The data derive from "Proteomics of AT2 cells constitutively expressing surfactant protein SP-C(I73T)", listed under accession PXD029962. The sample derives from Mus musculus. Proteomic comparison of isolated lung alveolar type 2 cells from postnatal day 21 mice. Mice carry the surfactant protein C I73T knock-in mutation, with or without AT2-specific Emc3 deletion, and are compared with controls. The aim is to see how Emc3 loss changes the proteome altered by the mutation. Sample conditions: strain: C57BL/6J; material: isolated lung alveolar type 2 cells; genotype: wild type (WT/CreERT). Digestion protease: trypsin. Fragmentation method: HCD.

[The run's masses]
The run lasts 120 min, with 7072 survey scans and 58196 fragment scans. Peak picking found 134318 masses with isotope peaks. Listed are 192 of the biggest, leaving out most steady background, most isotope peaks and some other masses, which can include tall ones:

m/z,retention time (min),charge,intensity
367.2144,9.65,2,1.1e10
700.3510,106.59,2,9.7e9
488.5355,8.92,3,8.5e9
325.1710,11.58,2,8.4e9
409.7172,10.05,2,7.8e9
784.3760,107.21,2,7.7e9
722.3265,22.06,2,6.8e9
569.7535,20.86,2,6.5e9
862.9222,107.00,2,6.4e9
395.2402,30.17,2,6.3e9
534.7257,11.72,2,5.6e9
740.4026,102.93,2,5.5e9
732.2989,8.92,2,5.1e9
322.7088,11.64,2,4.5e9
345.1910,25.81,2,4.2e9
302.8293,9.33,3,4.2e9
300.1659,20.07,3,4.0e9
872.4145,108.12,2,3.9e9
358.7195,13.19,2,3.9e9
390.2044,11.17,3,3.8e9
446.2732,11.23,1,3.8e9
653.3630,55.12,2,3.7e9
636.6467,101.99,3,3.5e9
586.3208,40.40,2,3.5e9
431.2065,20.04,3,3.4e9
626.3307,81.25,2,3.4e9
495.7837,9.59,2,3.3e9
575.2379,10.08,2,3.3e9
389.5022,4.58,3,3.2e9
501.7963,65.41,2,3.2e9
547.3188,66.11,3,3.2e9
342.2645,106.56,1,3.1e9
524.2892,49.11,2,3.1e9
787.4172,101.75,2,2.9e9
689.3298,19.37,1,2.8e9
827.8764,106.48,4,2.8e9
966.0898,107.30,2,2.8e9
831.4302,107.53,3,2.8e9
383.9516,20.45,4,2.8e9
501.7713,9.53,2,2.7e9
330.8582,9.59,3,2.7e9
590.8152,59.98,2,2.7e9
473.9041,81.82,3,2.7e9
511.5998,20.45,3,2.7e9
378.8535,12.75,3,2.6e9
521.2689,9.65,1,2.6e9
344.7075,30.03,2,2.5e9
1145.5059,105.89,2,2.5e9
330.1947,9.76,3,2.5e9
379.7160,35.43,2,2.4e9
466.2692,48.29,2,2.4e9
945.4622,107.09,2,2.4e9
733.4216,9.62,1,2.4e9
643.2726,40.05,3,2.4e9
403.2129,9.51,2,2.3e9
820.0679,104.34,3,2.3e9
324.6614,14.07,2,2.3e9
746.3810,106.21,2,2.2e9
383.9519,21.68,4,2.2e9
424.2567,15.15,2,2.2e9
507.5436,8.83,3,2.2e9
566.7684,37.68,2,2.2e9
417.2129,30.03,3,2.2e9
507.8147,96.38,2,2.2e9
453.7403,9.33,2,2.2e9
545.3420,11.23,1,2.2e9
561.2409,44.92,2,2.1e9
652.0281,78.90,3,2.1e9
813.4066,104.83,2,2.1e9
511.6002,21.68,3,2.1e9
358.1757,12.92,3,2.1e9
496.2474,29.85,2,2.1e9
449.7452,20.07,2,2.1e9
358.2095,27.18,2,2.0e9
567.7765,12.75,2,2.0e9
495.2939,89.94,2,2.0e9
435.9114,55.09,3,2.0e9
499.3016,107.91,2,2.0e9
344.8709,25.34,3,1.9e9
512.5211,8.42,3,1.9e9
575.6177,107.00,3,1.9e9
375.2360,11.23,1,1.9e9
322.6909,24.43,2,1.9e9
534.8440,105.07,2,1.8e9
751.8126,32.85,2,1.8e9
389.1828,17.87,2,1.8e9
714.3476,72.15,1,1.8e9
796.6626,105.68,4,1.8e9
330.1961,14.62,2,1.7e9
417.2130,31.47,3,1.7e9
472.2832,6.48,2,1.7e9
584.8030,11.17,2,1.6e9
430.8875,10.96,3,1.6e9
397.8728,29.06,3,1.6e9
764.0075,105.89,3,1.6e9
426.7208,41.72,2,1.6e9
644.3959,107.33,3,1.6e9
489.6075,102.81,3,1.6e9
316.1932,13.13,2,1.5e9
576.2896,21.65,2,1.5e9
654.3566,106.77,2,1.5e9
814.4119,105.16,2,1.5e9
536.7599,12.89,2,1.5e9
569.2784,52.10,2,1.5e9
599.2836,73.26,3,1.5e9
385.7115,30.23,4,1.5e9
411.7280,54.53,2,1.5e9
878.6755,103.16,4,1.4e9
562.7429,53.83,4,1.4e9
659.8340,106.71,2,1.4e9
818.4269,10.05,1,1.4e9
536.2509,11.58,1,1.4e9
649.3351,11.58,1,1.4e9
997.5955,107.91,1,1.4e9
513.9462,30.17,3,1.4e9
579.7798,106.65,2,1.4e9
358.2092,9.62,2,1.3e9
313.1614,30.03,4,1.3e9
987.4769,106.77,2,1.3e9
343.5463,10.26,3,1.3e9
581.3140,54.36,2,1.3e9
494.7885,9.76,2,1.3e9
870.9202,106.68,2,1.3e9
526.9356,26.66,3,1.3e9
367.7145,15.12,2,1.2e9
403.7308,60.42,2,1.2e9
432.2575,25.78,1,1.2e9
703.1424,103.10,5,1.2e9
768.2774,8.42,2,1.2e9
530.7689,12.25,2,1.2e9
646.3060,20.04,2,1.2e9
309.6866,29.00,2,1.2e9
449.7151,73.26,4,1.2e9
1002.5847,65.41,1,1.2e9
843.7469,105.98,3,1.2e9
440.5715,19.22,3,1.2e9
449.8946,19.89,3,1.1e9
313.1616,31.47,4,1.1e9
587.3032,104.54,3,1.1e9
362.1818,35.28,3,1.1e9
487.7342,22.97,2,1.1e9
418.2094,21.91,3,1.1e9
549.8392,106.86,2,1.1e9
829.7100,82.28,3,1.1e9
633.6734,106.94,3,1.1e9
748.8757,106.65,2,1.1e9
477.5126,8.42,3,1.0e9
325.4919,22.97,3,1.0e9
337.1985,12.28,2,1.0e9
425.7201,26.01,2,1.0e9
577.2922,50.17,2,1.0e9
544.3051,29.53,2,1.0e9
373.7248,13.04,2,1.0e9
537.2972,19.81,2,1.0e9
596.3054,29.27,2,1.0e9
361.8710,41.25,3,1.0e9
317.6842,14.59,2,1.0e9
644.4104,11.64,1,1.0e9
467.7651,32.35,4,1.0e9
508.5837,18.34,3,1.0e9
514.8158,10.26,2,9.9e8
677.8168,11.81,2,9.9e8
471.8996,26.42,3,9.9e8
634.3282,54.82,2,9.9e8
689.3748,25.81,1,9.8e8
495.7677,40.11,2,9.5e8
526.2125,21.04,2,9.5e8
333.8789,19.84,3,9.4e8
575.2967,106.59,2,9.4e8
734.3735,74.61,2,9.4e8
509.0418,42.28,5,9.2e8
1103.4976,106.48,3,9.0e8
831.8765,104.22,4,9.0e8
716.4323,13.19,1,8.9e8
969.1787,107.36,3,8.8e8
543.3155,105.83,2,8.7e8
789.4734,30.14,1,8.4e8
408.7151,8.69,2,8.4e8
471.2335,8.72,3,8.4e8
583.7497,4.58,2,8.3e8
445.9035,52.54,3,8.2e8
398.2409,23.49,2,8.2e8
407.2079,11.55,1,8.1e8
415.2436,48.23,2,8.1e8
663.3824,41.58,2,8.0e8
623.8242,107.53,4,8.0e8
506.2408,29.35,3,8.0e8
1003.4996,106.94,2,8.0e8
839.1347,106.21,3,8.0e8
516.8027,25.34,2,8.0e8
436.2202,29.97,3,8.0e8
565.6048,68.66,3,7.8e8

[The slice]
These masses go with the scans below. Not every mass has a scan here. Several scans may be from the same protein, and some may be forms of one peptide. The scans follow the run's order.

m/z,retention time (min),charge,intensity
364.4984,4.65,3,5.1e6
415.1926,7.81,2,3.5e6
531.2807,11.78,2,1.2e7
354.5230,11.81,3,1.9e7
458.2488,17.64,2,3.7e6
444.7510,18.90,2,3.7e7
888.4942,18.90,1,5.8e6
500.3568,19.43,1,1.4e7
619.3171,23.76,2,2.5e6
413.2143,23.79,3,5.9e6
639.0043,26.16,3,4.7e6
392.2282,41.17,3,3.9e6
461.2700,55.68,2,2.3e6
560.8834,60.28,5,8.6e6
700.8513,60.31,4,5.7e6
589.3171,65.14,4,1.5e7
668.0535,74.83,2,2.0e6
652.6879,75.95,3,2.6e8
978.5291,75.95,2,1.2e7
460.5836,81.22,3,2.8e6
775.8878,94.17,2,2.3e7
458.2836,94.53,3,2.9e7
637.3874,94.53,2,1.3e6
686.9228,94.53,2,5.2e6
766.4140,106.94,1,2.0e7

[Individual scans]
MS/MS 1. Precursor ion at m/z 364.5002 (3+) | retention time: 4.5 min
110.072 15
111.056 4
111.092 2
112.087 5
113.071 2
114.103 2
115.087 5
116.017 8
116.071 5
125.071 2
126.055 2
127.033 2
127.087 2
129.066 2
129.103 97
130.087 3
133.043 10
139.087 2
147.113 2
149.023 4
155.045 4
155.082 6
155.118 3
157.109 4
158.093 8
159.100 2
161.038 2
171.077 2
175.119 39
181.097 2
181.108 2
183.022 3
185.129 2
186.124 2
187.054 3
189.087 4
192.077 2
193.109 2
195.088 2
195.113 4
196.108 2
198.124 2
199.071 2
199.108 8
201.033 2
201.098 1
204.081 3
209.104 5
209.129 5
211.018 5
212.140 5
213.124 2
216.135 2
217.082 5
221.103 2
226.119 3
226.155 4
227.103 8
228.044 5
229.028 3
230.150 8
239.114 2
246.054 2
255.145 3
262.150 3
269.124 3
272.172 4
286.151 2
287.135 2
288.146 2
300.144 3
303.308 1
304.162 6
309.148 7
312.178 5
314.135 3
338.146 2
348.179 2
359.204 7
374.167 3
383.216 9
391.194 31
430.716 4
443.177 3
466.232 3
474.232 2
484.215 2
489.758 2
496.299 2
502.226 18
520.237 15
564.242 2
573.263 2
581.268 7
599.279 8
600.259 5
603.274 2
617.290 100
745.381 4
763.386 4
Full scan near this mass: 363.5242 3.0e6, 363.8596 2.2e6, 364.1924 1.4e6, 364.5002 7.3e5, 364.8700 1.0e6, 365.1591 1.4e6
Peptide call: C[Carbamidomethyl]ATREDSPR
Certainty: 0.90
Source protein: Four and a half LIM domains protein 1 (Fhl1, P97447)
Peak labels:
- 175.12: y1
- 272.17: y2
- 359.20: y3
- 474.23: y4
- 603.27: y5
- 430.72: y7++
- 466.23: y8++
- 157.11: y1-H2O
- 158.09: y1-NH3
- 255.15: y2-NH3
- 600.26: b5-H2O
- 133.04: a1
- 204.08: a2
- 112.09: imm(R-NH3)

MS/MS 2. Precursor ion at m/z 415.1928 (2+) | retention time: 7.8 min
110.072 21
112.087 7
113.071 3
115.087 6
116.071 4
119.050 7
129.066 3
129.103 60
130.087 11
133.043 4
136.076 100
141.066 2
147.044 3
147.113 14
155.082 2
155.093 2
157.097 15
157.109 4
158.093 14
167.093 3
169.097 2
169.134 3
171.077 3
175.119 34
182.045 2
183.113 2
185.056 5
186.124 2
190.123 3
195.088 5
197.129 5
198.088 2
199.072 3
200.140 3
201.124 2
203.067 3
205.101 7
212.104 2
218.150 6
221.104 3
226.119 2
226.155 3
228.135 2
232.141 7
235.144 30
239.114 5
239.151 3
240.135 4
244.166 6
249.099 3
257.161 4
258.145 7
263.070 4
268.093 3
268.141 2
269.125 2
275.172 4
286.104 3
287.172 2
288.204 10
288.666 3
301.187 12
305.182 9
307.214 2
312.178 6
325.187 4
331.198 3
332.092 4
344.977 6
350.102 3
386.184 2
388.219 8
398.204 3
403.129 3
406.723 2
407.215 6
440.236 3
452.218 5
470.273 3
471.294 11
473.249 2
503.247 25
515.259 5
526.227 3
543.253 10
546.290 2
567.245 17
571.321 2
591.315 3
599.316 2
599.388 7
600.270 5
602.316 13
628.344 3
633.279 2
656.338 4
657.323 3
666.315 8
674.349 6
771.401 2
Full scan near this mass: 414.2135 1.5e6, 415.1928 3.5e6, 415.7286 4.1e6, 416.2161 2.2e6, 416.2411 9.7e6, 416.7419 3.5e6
Peptide call: YVDM[Oxidation]SAK
Certainty: 0.99
Source protein: ATP synthase peripheral stalk subunit OSCP, mitochondrial (Atp5po, Q9DB20)
Peak labels:
- 147.11: y1
- 218.15: y2
- 305.18: y3
- 452.22: y4
- 567.25: y5
- 666.32: y6
- 129.10: y1-H2O
- 130.09: y1-NH3
- 200.14: y2-H2O
- 201.12: y2-NH3
- 287.17: y3-H2O
- 388.22: y4-CH4SO
- 503.25: y5-CH4SO
- 602.32: y6-CH4SO
- 235.14: a2
- 332.09: internal DM[Oxidation]S-H2O
- 350.10: internal DM[Oxidation]S
- 136.08: imm(Y)
Likely co-fragmented peptide: RALEEGR (2+, m/z 415.73): y1 175.12, y2 232.14, b4 470.27, b5 599.32, b6 656.34, y6 674.35

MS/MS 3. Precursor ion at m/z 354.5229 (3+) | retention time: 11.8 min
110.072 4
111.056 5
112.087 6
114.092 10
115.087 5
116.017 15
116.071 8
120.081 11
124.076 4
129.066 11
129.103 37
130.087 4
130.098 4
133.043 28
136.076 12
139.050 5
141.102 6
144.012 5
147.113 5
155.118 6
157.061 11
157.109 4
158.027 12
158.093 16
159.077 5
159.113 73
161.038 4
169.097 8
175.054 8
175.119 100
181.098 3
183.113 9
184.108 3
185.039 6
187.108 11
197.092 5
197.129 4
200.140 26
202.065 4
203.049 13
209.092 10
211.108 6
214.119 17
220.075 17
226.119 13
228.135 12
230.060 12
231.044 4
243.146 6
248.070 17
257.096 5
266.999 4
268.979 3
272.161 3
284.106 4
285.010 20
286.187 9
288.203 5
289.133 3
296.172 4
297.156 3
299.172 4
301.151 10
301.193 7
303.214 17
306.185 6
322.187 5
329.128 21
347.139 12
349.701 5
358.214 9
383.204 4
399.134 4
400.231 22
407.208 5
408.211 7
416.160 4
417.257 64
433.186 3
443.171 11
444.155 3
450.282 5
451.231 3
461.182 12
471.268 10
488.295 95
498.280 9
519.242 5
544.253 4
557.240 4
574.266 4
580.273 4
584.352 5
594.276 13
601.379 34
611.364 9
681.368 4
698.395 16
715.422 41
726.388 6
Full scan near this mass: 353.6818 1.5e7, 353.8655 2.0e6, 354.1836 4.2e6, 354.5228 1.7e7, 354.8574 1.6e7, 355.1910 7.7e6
Peptide call: C[Carbamidomethyl]SVNLANKR
Certainty: 0.99
Source protein: Four and a half LIM domains protein 1 (Fhl1, P97447)
Peak labels:
- 175.12: y1
- 303.21: y2
- 417.26: y3
- 488.30: y4
- 601.38: y5
- 301.19: y5++
- 715.42: y6
- 358.21: y6++
- 248.07: b2
- 347.14: b3
- 461.18: b4
- 574.27: b5
- 157.11: y1-H2O
- 158.09: y1-NH3
- 286.19: y2-NH3
- 400.23: y3-NH3
- 471.27: y4-NH3
- 584.35: y5-NH3
- 698.40: y6-NH3
- 349.70: y6-NH3++
- 230.06: b2-H2O
- 329.13: b3-H2O
- 443.17: b4-H2O
- 444.16: b4-NH3
- 557.24: b5-NH3
- 133.04: a1
- 220.08: a2
- 433.19: a4
- 159.11: internal SV-CO
- 169.10: internal SV-H2O
- 187.11: internal SV
- 200.14: internal NL-CO
- 214.12: internal VN
- 228.14: internal NL
- 243.15: internal NK
- 299.17: internal NLA
- 301.15: internal SVN
- 112.09: imm(R-NH3)

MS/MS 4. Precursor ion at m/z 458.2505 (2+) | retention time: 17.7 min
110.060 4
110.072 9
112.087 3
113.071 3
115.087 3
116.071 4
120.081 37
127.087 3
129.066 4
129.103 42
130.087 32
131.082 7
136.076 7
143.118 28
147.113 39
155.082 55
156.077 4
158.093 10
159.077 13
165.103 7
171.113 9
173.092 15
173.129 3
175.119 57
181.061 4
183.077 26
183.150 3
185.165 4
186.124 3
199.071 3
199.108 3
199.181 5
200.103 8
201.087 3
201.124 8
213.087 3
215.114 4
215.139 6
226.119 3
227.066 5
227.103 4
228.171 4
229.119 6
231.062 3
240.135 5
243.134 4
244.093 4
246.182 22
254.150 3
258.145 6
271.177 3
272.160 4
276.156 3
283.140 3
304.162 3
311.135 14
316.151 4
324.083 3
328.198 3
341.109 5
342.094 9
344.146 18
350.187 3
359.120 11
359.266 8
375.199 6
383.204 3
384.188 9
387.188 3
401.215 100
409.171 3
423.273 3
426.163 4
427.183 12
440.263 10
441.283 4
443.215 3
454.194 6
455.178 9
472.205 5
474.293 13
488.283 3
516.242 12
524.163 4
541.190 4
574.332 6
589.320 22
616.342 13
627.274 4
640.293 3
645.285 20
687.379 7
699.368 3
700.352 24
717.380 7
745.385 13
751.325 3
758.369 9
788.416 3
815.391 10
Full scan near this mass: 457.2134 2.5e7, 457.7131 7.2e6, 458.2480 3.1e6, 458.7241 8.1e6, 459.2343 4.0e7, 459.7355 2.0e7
Peptide call: AVEGAIAER
Certainty: 0.90
Source protein: Zinc finger protein ZPR1 (Zpr1, Q62384)
Peak labels:
- 175.12: y1
- 304.16: y2
- 375.20: y3
- 488.28: y4
- 616.34: y6
- 745.39: y7
- 171.11: b2
- 158.09: y1-NH3
- 143.12: a2
- 272.16: a3
- 112.09: imm(R-NH3)

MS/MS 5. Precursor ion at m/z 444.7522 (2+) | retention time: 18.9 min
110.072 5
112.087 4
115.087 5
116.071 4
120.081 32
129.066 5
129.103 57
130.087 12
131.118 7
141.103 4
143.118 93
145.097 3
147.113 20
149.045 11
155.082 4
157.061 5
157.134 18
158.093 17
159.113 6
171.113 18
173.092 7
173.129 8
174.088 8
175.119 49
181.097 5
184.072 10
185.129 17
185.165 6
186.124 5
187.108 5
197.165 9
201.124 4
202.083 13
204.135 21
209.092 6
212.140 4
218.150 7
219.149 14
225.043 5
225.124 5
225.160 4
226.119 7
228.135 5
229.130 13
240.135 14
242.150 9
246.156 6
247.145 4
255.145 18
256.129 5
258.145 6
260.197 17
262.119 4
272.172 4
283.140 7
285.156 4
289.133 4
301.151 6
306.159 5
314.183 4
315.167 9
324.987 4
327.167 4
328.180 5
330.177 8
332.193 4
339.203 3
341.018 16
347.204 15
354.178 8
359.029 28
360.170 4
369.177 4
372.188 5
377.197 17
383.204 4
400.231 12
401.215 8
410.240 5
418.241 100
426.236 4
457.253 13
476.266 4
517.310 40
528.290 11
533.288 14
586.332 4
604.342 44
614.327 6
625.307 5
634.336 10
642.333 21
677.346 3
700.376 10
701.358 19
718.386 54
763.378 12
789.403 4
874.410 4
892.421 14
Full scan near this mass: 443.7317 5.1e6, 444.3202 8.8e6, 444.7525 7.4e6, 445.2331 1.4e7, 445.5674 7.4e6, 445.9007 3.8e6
Peptide call: GLNSVATAR
Certainty: 0.99
Source protein: Epoxide hydrolase 1 (Ephx1, Q9D379)
Peak labels:
- 175.12: y1
- 246.16: y2
- 347.20: y3
- 418.24: y4
- 517.31: y5
- 604.34: y6
- 718.39: y7
- 171.11: b2
- 285.16: b3
- 372.19: b4
- 158.09: y1-NH3
- 229.13: y2-NH3
- 330.18: y3-NH3
- 400.23: y4-H2O
- 401.22: y4-NH3
- 586.33: y6-H2O
- 700.38: y7-H2O
- 701.36: y7-NH3
- 354.18: b4-H2O
- 143.12: a2
- 145.10: internal AT-CO
- 155.08: internal AT-H2O
- 159.11: internal SV-CO
- 173.09: internal AT
- 174.09: internal NS-CO
- 184.07: internal NS-H2O
- 187.11: internal SV
- 202.08: internal NS
- 228.14: internal LN
- 240.14: internal SVA-H2O
- 258.15: internal SVA
- 283.14: internal NSV-H2O
- 301.15: internal NSV
- 315.17: internal LNS
- 112.09: imm(R-NH3)
Likely co-fragmented peptide: LAEKEETGVAMR (3+, m/z 445.23): b2 185.13, y2 306.16, y3 377.20, y4 476.27, y5 533.29, y6 634.34, y7 763.38, y8 892.42

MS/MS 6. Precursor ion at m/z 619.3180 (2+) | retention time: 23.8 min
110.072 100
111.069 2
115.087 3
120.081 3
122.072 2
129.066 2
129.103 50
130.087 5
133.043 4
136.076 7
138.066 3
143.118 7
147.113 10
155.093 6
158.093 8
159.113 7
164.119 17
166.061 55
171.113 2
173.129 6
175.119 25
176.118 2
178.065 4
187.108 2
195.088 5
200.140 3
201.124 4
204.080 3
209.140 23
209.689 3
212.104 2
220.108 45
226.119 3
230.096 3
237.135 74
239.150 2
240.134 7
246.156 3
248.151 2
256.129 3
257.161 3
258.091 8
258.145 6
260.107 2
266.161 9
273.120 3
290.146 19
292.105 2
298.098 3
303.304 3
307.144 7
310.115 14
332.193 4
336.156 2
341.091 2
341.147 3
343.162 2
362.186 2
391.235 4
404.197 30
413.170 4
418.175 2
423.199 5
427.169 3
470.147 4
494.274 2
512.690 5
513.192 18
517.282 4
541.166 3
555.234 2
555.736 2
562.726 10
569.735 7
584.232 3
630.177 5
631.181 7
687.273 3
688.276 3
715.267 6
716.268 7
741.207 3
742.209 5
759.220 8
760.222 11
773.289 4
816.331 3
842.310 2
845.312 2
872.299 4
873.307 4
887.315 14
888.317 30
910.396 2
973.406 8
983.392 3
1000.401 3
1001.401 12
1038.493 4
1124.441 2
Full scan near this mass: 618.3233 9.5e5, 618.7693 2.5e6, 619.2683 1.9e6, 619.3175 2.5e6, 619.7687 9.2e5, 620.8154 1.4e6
Peptide call: AKGETAYLPC[Carbamidomethyl]K
Certainty: 0.90
Source protein: Coxsackievirus and adenovirus receptor homolog (Cxadr, P97792)
Peak labels:
- 147.11: y1
- 307.14: y2
- 404.20: y3
- 517.28: y4
- 1038.49: y9
- 200.14: b2
- 257.16: b3
- 129.10: y1-H2O
- 130.09: y1-NH3
- 239.15: b3-H2O
- 240.13: b3-NH3
- 133.04: imm(C(cam))
- 136.08: imm(Y)

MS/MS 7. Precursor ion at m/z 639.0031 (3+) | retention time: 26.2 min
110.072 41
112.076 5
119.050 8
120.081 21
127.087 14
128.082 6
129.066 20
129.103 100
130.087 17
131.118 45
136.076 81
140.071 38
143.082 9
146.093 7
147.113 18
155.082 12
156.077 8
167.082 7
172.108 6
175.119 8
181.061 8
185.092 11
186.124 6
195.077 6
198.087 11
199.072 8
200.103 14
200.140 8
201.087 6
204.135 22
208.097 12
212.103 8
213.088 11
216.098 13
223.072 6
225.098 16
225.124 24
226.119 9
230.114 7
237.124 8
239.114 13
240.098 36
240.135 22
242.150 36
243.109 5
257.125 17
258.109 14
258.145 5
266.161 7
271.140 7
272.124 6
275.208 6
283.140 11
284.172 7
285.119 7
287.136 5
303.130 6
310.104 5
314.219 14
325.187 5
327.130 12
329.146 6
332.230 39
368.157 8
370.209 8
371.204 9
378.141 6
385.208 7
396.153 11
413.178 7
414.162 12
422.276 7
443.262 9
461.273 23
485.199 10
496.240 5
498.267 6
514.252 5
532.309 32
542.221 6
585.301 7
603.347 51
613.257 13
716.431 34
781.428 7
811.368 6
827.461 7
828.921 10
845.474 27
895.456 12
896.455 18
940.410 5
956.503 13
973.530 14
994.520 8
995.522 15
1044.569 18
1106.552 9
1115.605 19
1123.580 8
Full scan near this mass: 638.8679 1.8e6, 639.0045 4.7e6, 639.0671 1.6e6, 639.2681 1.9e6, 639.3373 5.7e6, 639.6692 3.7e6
Peptide call: LQQQSSQAAQELAAEKGK
Certainty: 0.99
Source protein: Early endosome antigen 1 (Eea1, Q8BL66)
Peak labels:
- 147.11: y1
- 204.14: y2
- 332.23: y3
- 461.27: y4
- 532.31: y5
- 603.35: y6
- 716.43: y7
- 845.47: y8
- 973.53: y9
- 1044.57: y10
- 1115.61: y11
- 242.15: b2
- 370.21: b3
- 498.27: b4
- 585.30: b5
- 129.10: y1-H2O
- 130.09: y1-NH3
- 186.12: y2-H2O
- 314.22: y3-H2O
- 443.26: y4-H2O
- 258.15: y5-NH3++
- 827.46: y8-H2O
- 956.50: y9-NH3
- 828.92: y16-NH3++
- 225.12: b2-NH3
- 271.14: internal QAA
- 272.12: internal AAE
- 285.12: internal QSS-H2O
- 287.14: internal SQA
- 303.13: internal QSS
- 329.15: internal AQE
- 385.21: internal ELAA

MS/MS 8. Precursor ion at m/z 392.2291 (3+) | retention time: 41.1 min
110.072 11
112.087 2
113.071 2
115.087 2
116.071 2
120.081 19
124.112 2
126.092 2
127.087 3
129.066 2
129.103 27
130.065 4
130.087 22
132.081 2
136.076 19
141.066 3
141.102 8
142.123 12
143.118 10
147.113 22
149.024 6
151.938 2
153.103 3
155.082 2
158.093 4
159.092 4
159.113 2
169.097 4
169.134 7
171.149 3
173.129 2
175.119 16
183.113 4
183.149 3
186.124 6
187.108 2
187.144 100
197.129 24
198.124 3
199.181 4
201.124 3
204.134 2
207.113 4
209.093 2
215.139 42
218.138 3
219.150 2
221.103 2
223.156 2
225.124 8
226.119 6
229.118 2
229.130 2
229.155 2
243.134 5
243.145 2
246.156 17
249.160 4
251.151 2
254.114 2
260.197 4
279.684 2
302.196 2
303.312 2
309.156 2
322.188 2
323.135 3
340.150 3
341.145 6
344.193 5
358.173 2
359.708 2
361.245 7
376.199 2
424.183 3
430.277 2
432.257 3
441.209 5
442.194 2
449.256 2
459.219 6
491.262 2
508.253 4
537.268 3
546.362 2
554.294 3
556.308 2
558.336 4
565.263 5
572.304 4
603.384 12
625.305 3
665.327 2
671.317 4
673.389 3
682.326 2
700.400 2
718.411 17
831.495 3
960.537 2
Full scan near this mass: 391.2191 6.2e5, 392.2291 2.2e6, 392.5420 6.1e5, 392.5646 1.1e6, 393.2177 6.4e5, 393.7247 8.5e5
Peptide call: TIELDGK[Carbamidomethyl]TIK
Certainty: 0.90
Source protein: Ras-related protein Rab-1A (Rab1a, P62821) (or a close relative)
Peak labels:
- 147.11: y1
- 260.20: y2
- 361.25: y3
- 546.36: y4
- 603.38: y5
- 302.20: y5++
- 718.41: y6
- 359.71: y6++
- 831.50: y7
- 960.54: y8
- 215.14: b2
- 129.10: y1-H2O
- 130.09: y1-NH3
- 700.40: y6-H2O
- 197.13: b2-H2O
- 187.14: a2
- 201.12: internal LD-CO
- 225.12: internal IE-H2O
- 229.12: internal LD
- 243.13: internal IE
- 243.15: internal GK[Carbamidomethyl]
- 344.19: internal GK[Carbamidomethyl]T
- 358.17: internal DGK[Carbamidomethyl]
- 459.22: internal DGK[Carbamidomethyl]T

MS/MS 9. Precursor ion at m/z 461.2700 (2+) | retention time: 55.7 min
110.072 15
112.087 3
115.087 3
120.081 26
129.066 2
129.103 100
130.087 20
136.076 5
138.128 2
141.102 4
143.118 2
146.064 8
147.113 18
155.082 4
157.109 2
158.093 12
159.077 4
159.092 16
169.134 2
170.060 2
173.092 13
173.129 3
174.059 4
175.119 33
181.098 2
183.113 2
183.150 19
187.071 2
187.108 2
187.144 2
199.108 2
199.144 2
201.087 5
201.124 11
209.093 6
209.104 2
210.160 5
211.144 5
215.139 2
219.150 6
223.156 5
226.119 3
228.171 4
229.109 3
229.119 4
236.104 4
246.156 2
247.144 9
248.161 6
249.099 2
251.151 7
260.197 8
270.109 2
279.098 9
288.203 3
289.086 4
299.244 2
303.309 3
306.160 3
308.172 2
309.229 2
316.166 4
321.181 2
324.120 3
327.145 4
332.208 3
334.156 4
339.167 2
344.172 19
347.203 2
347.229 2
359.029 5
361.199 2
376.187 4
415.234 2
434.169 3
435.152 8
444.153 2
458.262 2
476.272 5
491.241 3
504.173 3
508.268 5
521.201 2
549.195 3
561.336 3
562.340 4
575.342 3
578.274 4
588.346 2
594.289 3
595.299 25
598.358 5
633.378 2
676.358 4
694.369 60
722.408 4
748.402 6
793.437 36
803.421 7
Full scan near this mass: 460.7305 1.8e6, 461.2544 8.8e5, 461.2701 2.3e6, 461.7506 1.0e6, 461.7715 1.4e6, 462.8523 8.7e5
Peptide call: KVVSFWR
Certainty: 0.99
Source protein: Epoxide hydrolase 1 (Ephx1, Q9D379)
Peak labels:
- 175.12: y1
- 361.20: y2
- 508.27: y3
- 595.30: y4
- 694.37: y5
- 793.44: y6
- 228.17: b2
- 561.34: b5
- 157.11: y1-H2O
- 158.09: y1-NH3
- 344.17: y2-NH3
- 491.24: y3-NH3
- 578.27: y4-NH3
- 676.36: y5-H2O
- 210.16: b2-H2O
- 211.14: b2-NH3
- 309.23: b3-H2O
- 299.24: a3
- 112.09: imm(R-NH3)
- 120.08: imm(F)
- 159.09: imm(W)

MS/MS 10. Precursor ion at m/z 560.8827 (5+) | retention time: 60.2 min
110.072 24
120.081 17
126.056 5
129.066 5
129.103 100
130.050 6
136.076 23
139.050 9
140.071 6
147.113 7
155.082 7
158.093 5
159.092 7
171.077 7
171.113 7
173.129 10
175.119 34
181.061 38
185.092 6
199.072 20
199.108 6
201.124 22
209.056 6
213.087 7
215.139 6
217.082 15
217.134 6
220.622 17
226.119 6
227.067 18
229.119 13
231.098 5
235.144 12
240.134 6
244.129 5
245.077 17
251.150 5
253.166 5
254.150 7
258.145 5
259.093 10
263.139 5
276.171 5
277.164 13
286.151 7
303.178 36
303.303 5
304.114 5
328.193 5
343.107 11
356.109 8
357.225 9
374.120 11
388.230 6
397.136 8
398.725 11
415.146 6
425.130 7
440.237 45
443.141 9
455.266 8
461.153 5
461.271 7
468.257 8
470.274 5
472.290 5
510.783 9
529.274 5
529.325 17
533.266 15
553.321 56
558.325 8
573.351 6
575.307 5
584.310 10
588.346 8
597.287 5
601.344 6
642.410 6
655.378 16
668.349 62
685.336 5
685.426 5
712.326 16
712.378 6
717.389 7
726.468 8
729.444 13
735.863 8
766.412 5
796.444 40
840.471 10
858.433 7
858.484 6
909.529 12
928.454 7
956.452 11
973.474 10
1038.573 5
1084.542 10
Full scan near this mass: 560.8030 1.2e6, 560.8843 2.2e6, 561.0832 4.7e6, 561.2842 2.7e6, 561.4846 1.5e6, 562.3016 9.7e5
Peptide call: EDESIRPFKVETSDEEIKDLHQR
Certainty: 0.99
Source protein: Epoxide hydrolase 1 (Ephx1, Q9D379)
Peak labels:
- 175.12: y1
- 303.18: y2
- 440.24: y3
- 220.62: y3++
- 553.32: y4
- 277.16: y4++
- 668.35: y5
- 796.44: y6
- 398.73: y6++
- 909.53: y7
- 455.27: y7++
- 1038.57: y8
- 584.31: y9++
- 685.34: y11++
- 735.86: y12++
- 245.08: b2
- 374.12: b3
- 461.15: b4
- 158.09: y1-NH3
- 286.15: y2-NH3
- 510.78: y8-H2O++
- 575.31: y9-H2O++
- 227.07: b2-H2O
- 356.11: b3-H2O
- 443.14: b4-H2O
- 712.33: b6-H2O
- 956.45: b8-H2O
- 1084.54: b9-H2O
- 217.08: a2
- 173.13: internal SI-CO
- 201.12: internal SI
- 213.09: internal ET-H2O
- 229.12: internal VE
- 231.10: internal ET
- 244.13: internal KD
- 251.15: internal LH
- 259.09: internal EE
- 276.17: internal FK
- 304.11: internal TSD
- 357.23: internal SIR
- 472.29: internal PFKV
- 529.33: internal RPFK
- 110.07: imm(H)
- 120.08: imm(F)

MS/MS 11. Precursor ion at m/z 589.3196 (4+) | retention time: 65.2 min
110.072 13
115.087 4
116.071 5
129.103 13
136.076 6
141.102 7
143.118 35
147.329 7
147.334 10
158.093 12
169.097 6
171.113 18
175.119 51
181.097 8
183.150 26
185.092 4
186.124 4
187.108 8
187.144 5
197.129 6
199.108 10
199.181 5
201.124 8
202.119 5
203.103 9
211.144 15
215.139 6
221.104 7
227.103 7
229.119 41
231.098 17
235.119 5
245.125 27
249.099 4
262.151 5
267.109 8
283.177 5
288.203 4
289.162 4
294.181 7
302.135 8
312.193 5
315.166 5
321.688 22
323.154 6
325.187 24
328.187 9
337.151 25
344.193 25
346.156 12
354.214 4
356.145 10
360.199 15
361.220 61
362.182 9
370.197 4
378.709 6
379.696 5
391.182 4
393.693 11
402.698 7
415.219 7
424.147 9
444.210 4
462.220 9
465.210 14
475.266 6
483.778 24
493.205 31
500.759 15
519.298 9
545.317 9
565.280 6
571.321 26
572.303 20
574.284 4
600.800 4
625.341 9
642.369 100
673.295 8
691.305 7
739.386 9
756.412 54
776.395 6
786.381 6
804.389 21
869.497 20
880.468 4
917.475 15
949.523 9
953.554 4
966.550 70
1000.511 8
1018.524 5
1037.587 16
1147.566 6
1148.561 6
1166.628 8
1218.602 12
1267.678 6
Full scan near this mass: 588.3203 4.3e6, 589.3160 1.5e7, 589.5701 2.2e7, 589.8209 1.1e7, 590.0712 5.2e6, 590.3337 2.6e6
Peptide call: VAPEEHPTLLTEAPLNPK[Carbamidomethyl]ANR
Certainty: 0.90
Source protein: Actin, alpha cardiac muscle 1 (Actc1, P68033) (or a close relative)
Peak labels:
- 175.12: y1
- 289.16: y2
- 360.20: y3
- 545.32: y4
- 642.37: y5
- 321.69: y5++
- 756.41: y6
- 378.71: y6++
- 869.50: y7
- 966.55: y8
- 483.78: y8++
- 1037.59: y9
- 519.30: y9++
- 1166.63: y10
- 1267.68: y11
- 171.11: b2
- 158.09: y1-NH3
- 625.34: y5-NH3
- 739.39: y6-NH3
- 370.20: y6-NH3++
- 949.52: y8-NH3
- 475.27: y8-NH3++
- 323.15: b6-H2O++
- 143.12: a2
- 141.10: internal AP-CO
- 169.10: internal AP
- 181.10: internal PT-H2O
- 183.15: internal PL-CO
- 187.14: internal TL-CO
- 197.13: internal TL-H2O
- 199.11: internal PT
- 203.10: internal TE-CO
- 211.14: internal PL
- 215.14: internal TL
- 227.10: internal PE
- 231.10: internal TE
- 235.12: internal HP
- 249.10: internal EH-H2O
- 267.11: internal EH
- 283.18: internal PK[Carbamidomethyl]
- 294.18: internal PTL-H2O
- 302.14: internal TEA
- 312.19: internal PTL
- 325.19: internal PLN
- 354.21: internal PK[Carbamidomethyl]A
- 356.15: internal PEE
- 415.22: internal LTEA
- 465.21: internal EHPT
- 493.21: internal PEEH
- 691.31: internal PEEHPT
- 110.07: imm(H)

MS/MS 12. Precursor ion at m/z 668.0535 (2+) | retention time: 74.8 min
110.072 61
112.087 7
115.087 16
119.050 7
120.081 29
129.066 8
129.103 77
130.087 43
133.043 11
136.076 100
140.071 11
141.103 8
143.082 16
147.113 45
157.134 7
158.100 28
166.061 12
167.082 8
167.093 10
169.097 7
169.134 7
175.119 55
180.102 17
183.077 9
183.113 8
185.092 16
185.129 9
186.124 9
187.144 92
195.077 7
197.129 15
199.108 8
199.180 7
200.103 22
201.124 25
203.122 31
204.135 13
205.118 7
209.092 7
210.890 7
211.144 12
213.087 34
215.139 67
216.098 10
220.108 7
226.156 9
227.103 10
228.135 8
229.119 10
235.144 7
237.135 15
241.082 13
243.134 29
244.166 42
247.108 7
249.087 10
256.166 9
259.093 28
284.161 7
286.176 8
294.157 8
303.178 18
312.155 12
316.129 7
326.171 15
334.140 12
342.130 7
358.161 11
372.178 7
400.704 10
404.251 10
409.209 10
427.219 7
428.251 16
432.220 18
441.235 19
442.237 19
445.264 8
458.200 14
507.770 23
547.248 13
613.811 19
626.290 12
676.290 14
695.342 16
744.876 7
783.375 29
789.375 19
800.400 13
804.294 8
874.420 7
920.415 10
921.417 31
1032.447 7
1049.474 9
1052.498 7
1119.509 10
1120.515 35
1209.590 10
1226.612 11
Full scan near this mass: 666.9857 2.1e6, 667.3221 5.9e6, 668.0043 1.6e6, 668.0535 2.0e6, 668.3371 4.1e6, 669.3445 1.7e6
Peptide call: no peptide assigned

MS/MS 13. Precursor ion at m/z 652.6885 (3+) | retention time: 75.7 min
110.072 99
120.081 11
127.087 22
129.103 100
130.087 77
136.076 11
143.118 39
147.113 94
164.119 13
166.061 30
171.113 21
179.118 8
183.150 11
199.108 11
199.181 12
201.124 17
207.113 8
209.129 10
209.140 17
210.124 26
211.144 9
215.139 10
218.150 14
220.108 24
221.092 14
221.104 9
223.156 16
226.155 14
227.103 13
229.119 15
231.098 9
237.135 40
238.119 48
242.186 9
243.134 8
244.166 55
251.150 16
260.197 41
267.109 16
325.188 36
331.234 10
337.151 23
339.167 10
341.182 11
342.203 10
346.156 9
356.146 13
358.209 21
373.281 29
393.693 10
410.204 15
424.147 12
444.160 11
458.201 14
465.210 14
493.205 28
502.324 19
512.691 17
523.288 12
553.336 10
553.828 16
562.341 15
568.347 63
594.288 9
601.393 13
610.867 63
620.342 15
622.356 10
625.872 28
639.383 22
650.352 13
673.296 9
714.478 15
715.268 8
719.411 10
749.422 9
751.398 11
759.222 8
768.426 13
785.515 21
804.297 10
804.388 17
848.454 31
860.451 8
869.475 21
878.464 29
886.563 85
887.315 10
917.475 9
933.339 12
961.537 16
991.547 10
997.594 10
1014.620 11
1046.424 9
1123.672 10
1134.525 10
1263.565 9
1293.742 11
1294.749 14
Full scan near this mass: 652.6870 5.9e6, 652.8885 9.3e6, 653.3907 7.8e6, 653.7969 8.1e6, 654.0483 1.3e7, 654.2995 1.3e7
Against scan 11, this peptide measures about 398.21 Da lighter. The peaks in common include that scan's b2. Shifted by that mass: scan 11's y4 to 147.11 (y1 here), y5 to 244.17 (y2 here), y6 to 358.21 (y3 here), y8 to 568.35 (y5 here), y9 to 639.38 (y6 here).
Peptide call: VAPEEHPTLLTEAPLNPK
Certainty: 0.99
Source protein: Actin, alpha cardiac muscle 1 (Actc1, P68033) (or a close relative)
Peak labels:
- 147.11: y1
- 244.17: y2
- 358.21: y3
- 568.35: y5
- 639.38: y6
- 768.43: y7
- 869.48: y8
- 1293.74: y12
- 171.11: b2
- 129.10: y1-H2O
- 130.09: y1-NH3
- 226.16: y2-H2O
- 341.18: y3-NH3
- 622.36: y6-NH3
- 751.40: y7-NH3
- 143.12: a2
- 325.19: internal PLN
- 356.15: internal PEE
- 465.21: internal EHPT
- 493.21: internal PEEH
- 110.07: imm(H)
- 1294.75: y12 isotope

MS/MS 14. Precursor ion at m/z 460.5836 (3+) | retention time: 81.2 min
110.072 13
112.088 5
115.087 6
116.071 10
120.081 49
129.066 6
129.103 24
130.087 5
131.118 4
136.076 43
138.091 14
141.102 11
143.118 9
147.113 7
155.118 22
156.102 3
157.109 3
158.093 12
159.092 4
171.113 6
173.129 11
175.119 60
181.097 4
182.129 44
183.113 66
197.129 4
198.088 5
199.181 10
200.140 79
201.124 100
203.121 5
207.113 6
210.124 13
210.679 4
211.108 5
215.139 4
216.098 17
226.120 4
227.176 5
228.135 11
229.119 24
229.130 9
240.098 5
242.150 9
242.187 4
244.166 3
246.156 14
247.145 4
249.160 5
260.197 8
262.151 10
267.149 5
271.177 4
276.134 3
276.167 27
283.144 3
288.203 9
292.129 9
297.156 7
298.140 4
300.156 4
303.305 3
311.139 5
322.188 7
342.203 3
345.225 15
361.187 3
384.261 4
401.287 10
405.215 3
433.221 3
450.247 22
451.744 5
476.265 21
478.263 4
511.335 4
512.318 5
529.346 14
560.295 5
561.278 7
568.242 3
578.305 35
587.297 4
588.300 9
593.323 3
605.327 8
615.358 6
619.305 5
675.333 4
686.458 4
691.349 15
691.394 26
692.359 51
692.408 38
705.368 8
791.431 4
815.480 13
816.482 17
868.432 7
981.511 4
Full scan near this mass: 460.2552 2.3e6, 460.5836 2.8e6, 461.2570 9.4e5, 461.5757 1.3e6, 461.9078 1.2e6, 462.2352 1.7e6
Peptide call: VADLLYWKDTR
Certainty: 0.90
Source protein: Reticulon-2 (Rtn2, O70622)
Peak labels:
- 175.12: y1
- 276.17: y2
- 705.37: y5
- 868.43: y6
- 981.51: y7
- 171.11: b2
- 157.11: y1-H2O
- 158.09: y1-NH3
- 143.12: a2
- 112.09: imm(R-NH3)
- 136.08: imm(Y)
- 159.09: imm(W)

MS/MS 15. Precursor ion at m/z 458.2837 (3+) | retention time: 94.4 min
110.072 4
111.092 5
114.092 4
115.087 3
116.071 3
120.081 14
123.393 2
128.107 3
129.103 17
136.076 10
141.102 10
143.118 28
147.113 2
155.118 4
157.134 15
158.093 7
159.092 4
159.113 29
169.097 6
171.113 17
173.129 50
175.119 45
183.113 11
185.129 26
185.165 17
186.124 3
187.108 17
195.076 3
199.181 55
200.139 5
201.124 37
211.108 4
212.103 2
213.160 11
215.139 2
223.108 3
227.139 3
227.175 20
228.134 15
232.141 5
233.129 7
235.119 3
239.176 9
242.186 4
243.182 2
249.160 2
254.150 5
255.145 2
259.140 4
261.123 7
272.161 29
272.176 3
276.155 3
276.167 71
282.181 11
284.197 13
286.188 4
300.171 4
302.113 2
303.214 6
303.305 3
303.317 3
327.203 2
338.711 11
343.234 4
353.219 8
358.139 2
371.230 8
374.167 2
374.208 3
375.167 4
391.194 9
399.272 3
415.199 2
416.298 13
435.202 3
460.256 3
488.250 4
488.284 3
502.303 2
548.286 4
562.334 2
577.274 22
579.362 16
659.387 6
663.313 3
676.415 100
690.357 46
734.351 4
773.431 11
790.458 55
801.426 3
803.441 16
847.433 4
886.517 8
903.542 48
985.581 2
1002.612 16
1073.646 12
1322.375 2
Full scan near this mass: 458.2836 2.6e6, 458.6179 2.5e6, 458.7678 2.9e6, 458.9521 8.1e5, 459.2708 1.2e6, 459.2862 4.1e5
Peptide call: VSLAVLNPYIKR
Certainty: 0.99
Source protein: ATP synthase peripheral stalk subunit OSCP, mitochondrial (Atp5po, Q9DB20)
Peak labels:
- 175.12: y1
- 303.21: y2
- 416.30: y3
- 579.36: y4
- 676.42: y5
- 338.71: y5++
- 790.46: y6
- 903.54: y7
- 1002.61: y8
- 1073.65: y9
- 187.11: b2
- 371.23: b4
- 158.09: y1-NH3
- 286.19: y2-NH3
- 399.27: y3-NH3
- 200.14: y3-NH3++
- 562.33: y4-NH3
- 659.39: y5-NH3
- 773.43: y6-NH3
- 886.52: y7-NH3
- 985.58: y8-NH3
- 169.10: b2-H2O
- 282.18: b3-H2O
- 353.22: b4-H2O
- 159.11: a2
- 343.23: a4
- 254.15: internal SLA-H2O
- 272.16: internal SLA
- 284.20: internal LAV
- 327.20: internal VLN
- 374.21: internal PYI
- 375.17: internal NPY
- 488.25: internal LNPY
- 502.30: internal PYIK
- 136.08: imm(Y)
Likely co-fragmented peptide: ILLWDTR (2+, m/z 458.77): b2 227.18, y2 276.17, y3 391.19, y4 577.27, y5 690.36, y6 803.44

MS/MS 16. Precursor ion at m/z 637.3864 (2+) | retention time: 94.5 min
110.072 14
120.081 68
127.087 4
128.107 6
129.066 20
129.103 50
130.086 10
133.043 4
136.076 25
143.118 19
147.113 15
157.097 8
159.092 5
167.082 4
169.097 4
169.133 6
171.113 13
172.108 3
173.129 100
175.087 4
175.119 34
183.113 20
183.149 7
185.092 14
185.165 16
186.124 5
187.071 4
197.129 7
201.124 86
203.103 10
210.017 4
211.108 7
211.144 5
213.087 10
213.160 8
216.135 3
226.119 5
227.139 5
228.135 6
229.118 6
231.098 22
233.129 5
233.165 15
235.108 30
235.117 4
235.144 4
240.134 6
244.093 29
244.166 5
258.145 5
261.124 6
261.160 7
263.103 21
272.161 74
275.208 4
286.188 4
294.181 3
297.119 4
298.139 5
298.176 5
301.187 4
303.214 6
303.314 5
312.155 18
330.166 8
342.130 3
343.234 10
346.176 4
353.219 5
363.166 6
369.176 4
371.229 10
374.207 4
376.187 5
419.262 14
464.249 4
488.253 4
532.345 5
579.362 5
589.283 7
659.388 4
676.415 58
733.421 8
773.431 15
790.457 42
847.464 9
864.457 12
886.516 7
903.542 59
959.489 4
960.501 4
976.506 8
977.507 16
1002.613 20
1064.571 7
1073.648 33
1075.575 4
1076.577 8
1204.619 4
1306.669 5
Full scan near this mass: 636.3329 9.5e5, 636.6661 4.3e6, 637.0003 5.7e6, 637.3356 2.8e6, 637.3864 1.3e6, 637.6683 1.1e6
Relative to scan 15, this peptide measures about 99.07 Da lighter. The two peak together, so the shorter may have broken off the longer in the ion source. Shared peaks include scan 15's y1, y2, y4, y5, y6, y7, y8 and y9. Shifted by that mass: scan 15's b4 to 272.16 (b3 here).
Peptide call: SLAVLNPYIKR
Certainty: 0.99
Source protein: ATP synthase peripheral stalk subunit OSCP, mitochondrial (Atp5po, Q9DB20)
Peak labels:
- 175.12: y1
- 303.21: y2
- 579.36: y4
- 676.42: y5
- 790.46: y6
- 903.54: y7
- 1002.61: y8
- 1073.65: y9
- 201.12: b2
- 272.16: b3
- 371.23: b4
- 286.19: y2-NH3
- 659.39: y5-NH3
- 773.43: y6-NH3
- 886.52: y7-NH3
- 183.11: b2-H2O
- 353.22: b4-H2O
- 173.13: a2
- 244.17: a3
- 343.23: a4
- 143.12: internal AV-CO
- 171.11: internal AV
- 185.17: internal VL-CO
- 213.16: internal VL
- 228.14: internal LN
- 233.13: internal PY-CO
- 261.12: internal PY
- 374.21: internal PYI
- 488.25: internal LNPY
- 136.08: imm(Y)

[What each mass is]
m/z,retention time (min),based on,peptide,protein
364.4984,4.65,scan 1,C[Carbamidomethyl]ATREDSPR,Fhl1
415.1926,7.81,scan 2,YVDM[Oxidation]SAK,Atp5po
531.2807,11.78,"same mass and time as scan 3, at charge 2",C[Carbamidomethyl]SVNLANKR,Fhl1
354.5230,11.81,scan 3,C[Carbamidomethyl]SVNLANKR,Fhl1
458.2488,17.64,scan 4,AVEGAIAER,Zpr1
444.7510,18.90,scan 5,GLNSVATAR,Ephx1
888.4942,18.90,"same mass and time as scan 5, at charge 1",GLNSVATAR,Ephx1
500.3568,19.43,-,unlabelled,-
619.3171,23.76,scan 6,AKGETAYLPC[Carbamidomethyl]K,Cxadr
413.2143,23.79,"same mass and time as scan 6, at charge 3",AKGETAYLPC[Carbamidomethyl]K,Cxadr
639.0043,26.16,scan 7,LQQQSSQAAQELAAEKGK,Eea1
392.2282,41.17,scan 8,TIELDGK[Carbamidomethyl]TIK,Rab1a (or a close relative)
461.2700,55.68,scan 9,KVVSFWR,Ephx1
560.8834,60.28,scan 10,EDESIRPFKVETSDEEIKDLHQR,Ephx1
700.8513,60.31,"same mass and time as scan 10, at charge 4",EDESIRPFKVETSDEEIKDLHQR,Ephx1
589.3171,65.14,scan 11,VAPEEHPTLLTEAPLNPK[Carbamidomethyl]ANR,Actc1 (or a close relative)
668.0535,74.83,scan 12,unlabelled,-
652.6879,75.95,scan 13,VAPEEHPTLLTEAPLNPK,Actc1 (or a close relative)
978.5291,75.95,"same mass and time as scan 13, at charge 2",VAPEEHPTLLTEAPLNPK,Actc1 (or a close relative)
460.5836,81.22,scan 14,VADLLYWKDTR,Rtn2
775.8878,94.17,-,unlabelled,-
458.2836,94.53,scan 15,VSLAVLNPYIKR,Atp5po
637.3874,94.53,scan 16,SLAVLNPYIKR,Atp5po
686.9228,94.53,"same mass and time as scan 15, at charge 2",VSLAVLNPYIKR,Atp5po
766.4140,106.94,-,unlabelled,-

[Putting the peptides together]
- Scans 1 and 3: 2 peptides of Four and a half LIM domains protein 1 (Fhl1, P97447). These scans cover residues 92-100 and 255-263 of its 280 residues.
- Scans 2, 15 and 16: 3 peptides of ATP synthase peripheral stalk subunit OSCP, mitochondrial (Atp5po, Q9DB20). These scans cover residues 74-85 and 193-199 of its 213 residues.
- Scans 5, 9 and 10: 3 peptides of Epoxide hydrolase 1 (Ephx1, Q9D379). These scans cover residues 44-66, 92-98 and 198-206 of its 455 residues.
- Scans 11 and 13: 2 peptides of Actin, alpha cardiac muscle 1 (Actc1, P68033). These scans cover residues 98-118 of its 377 residues. Each could also come from a close relative.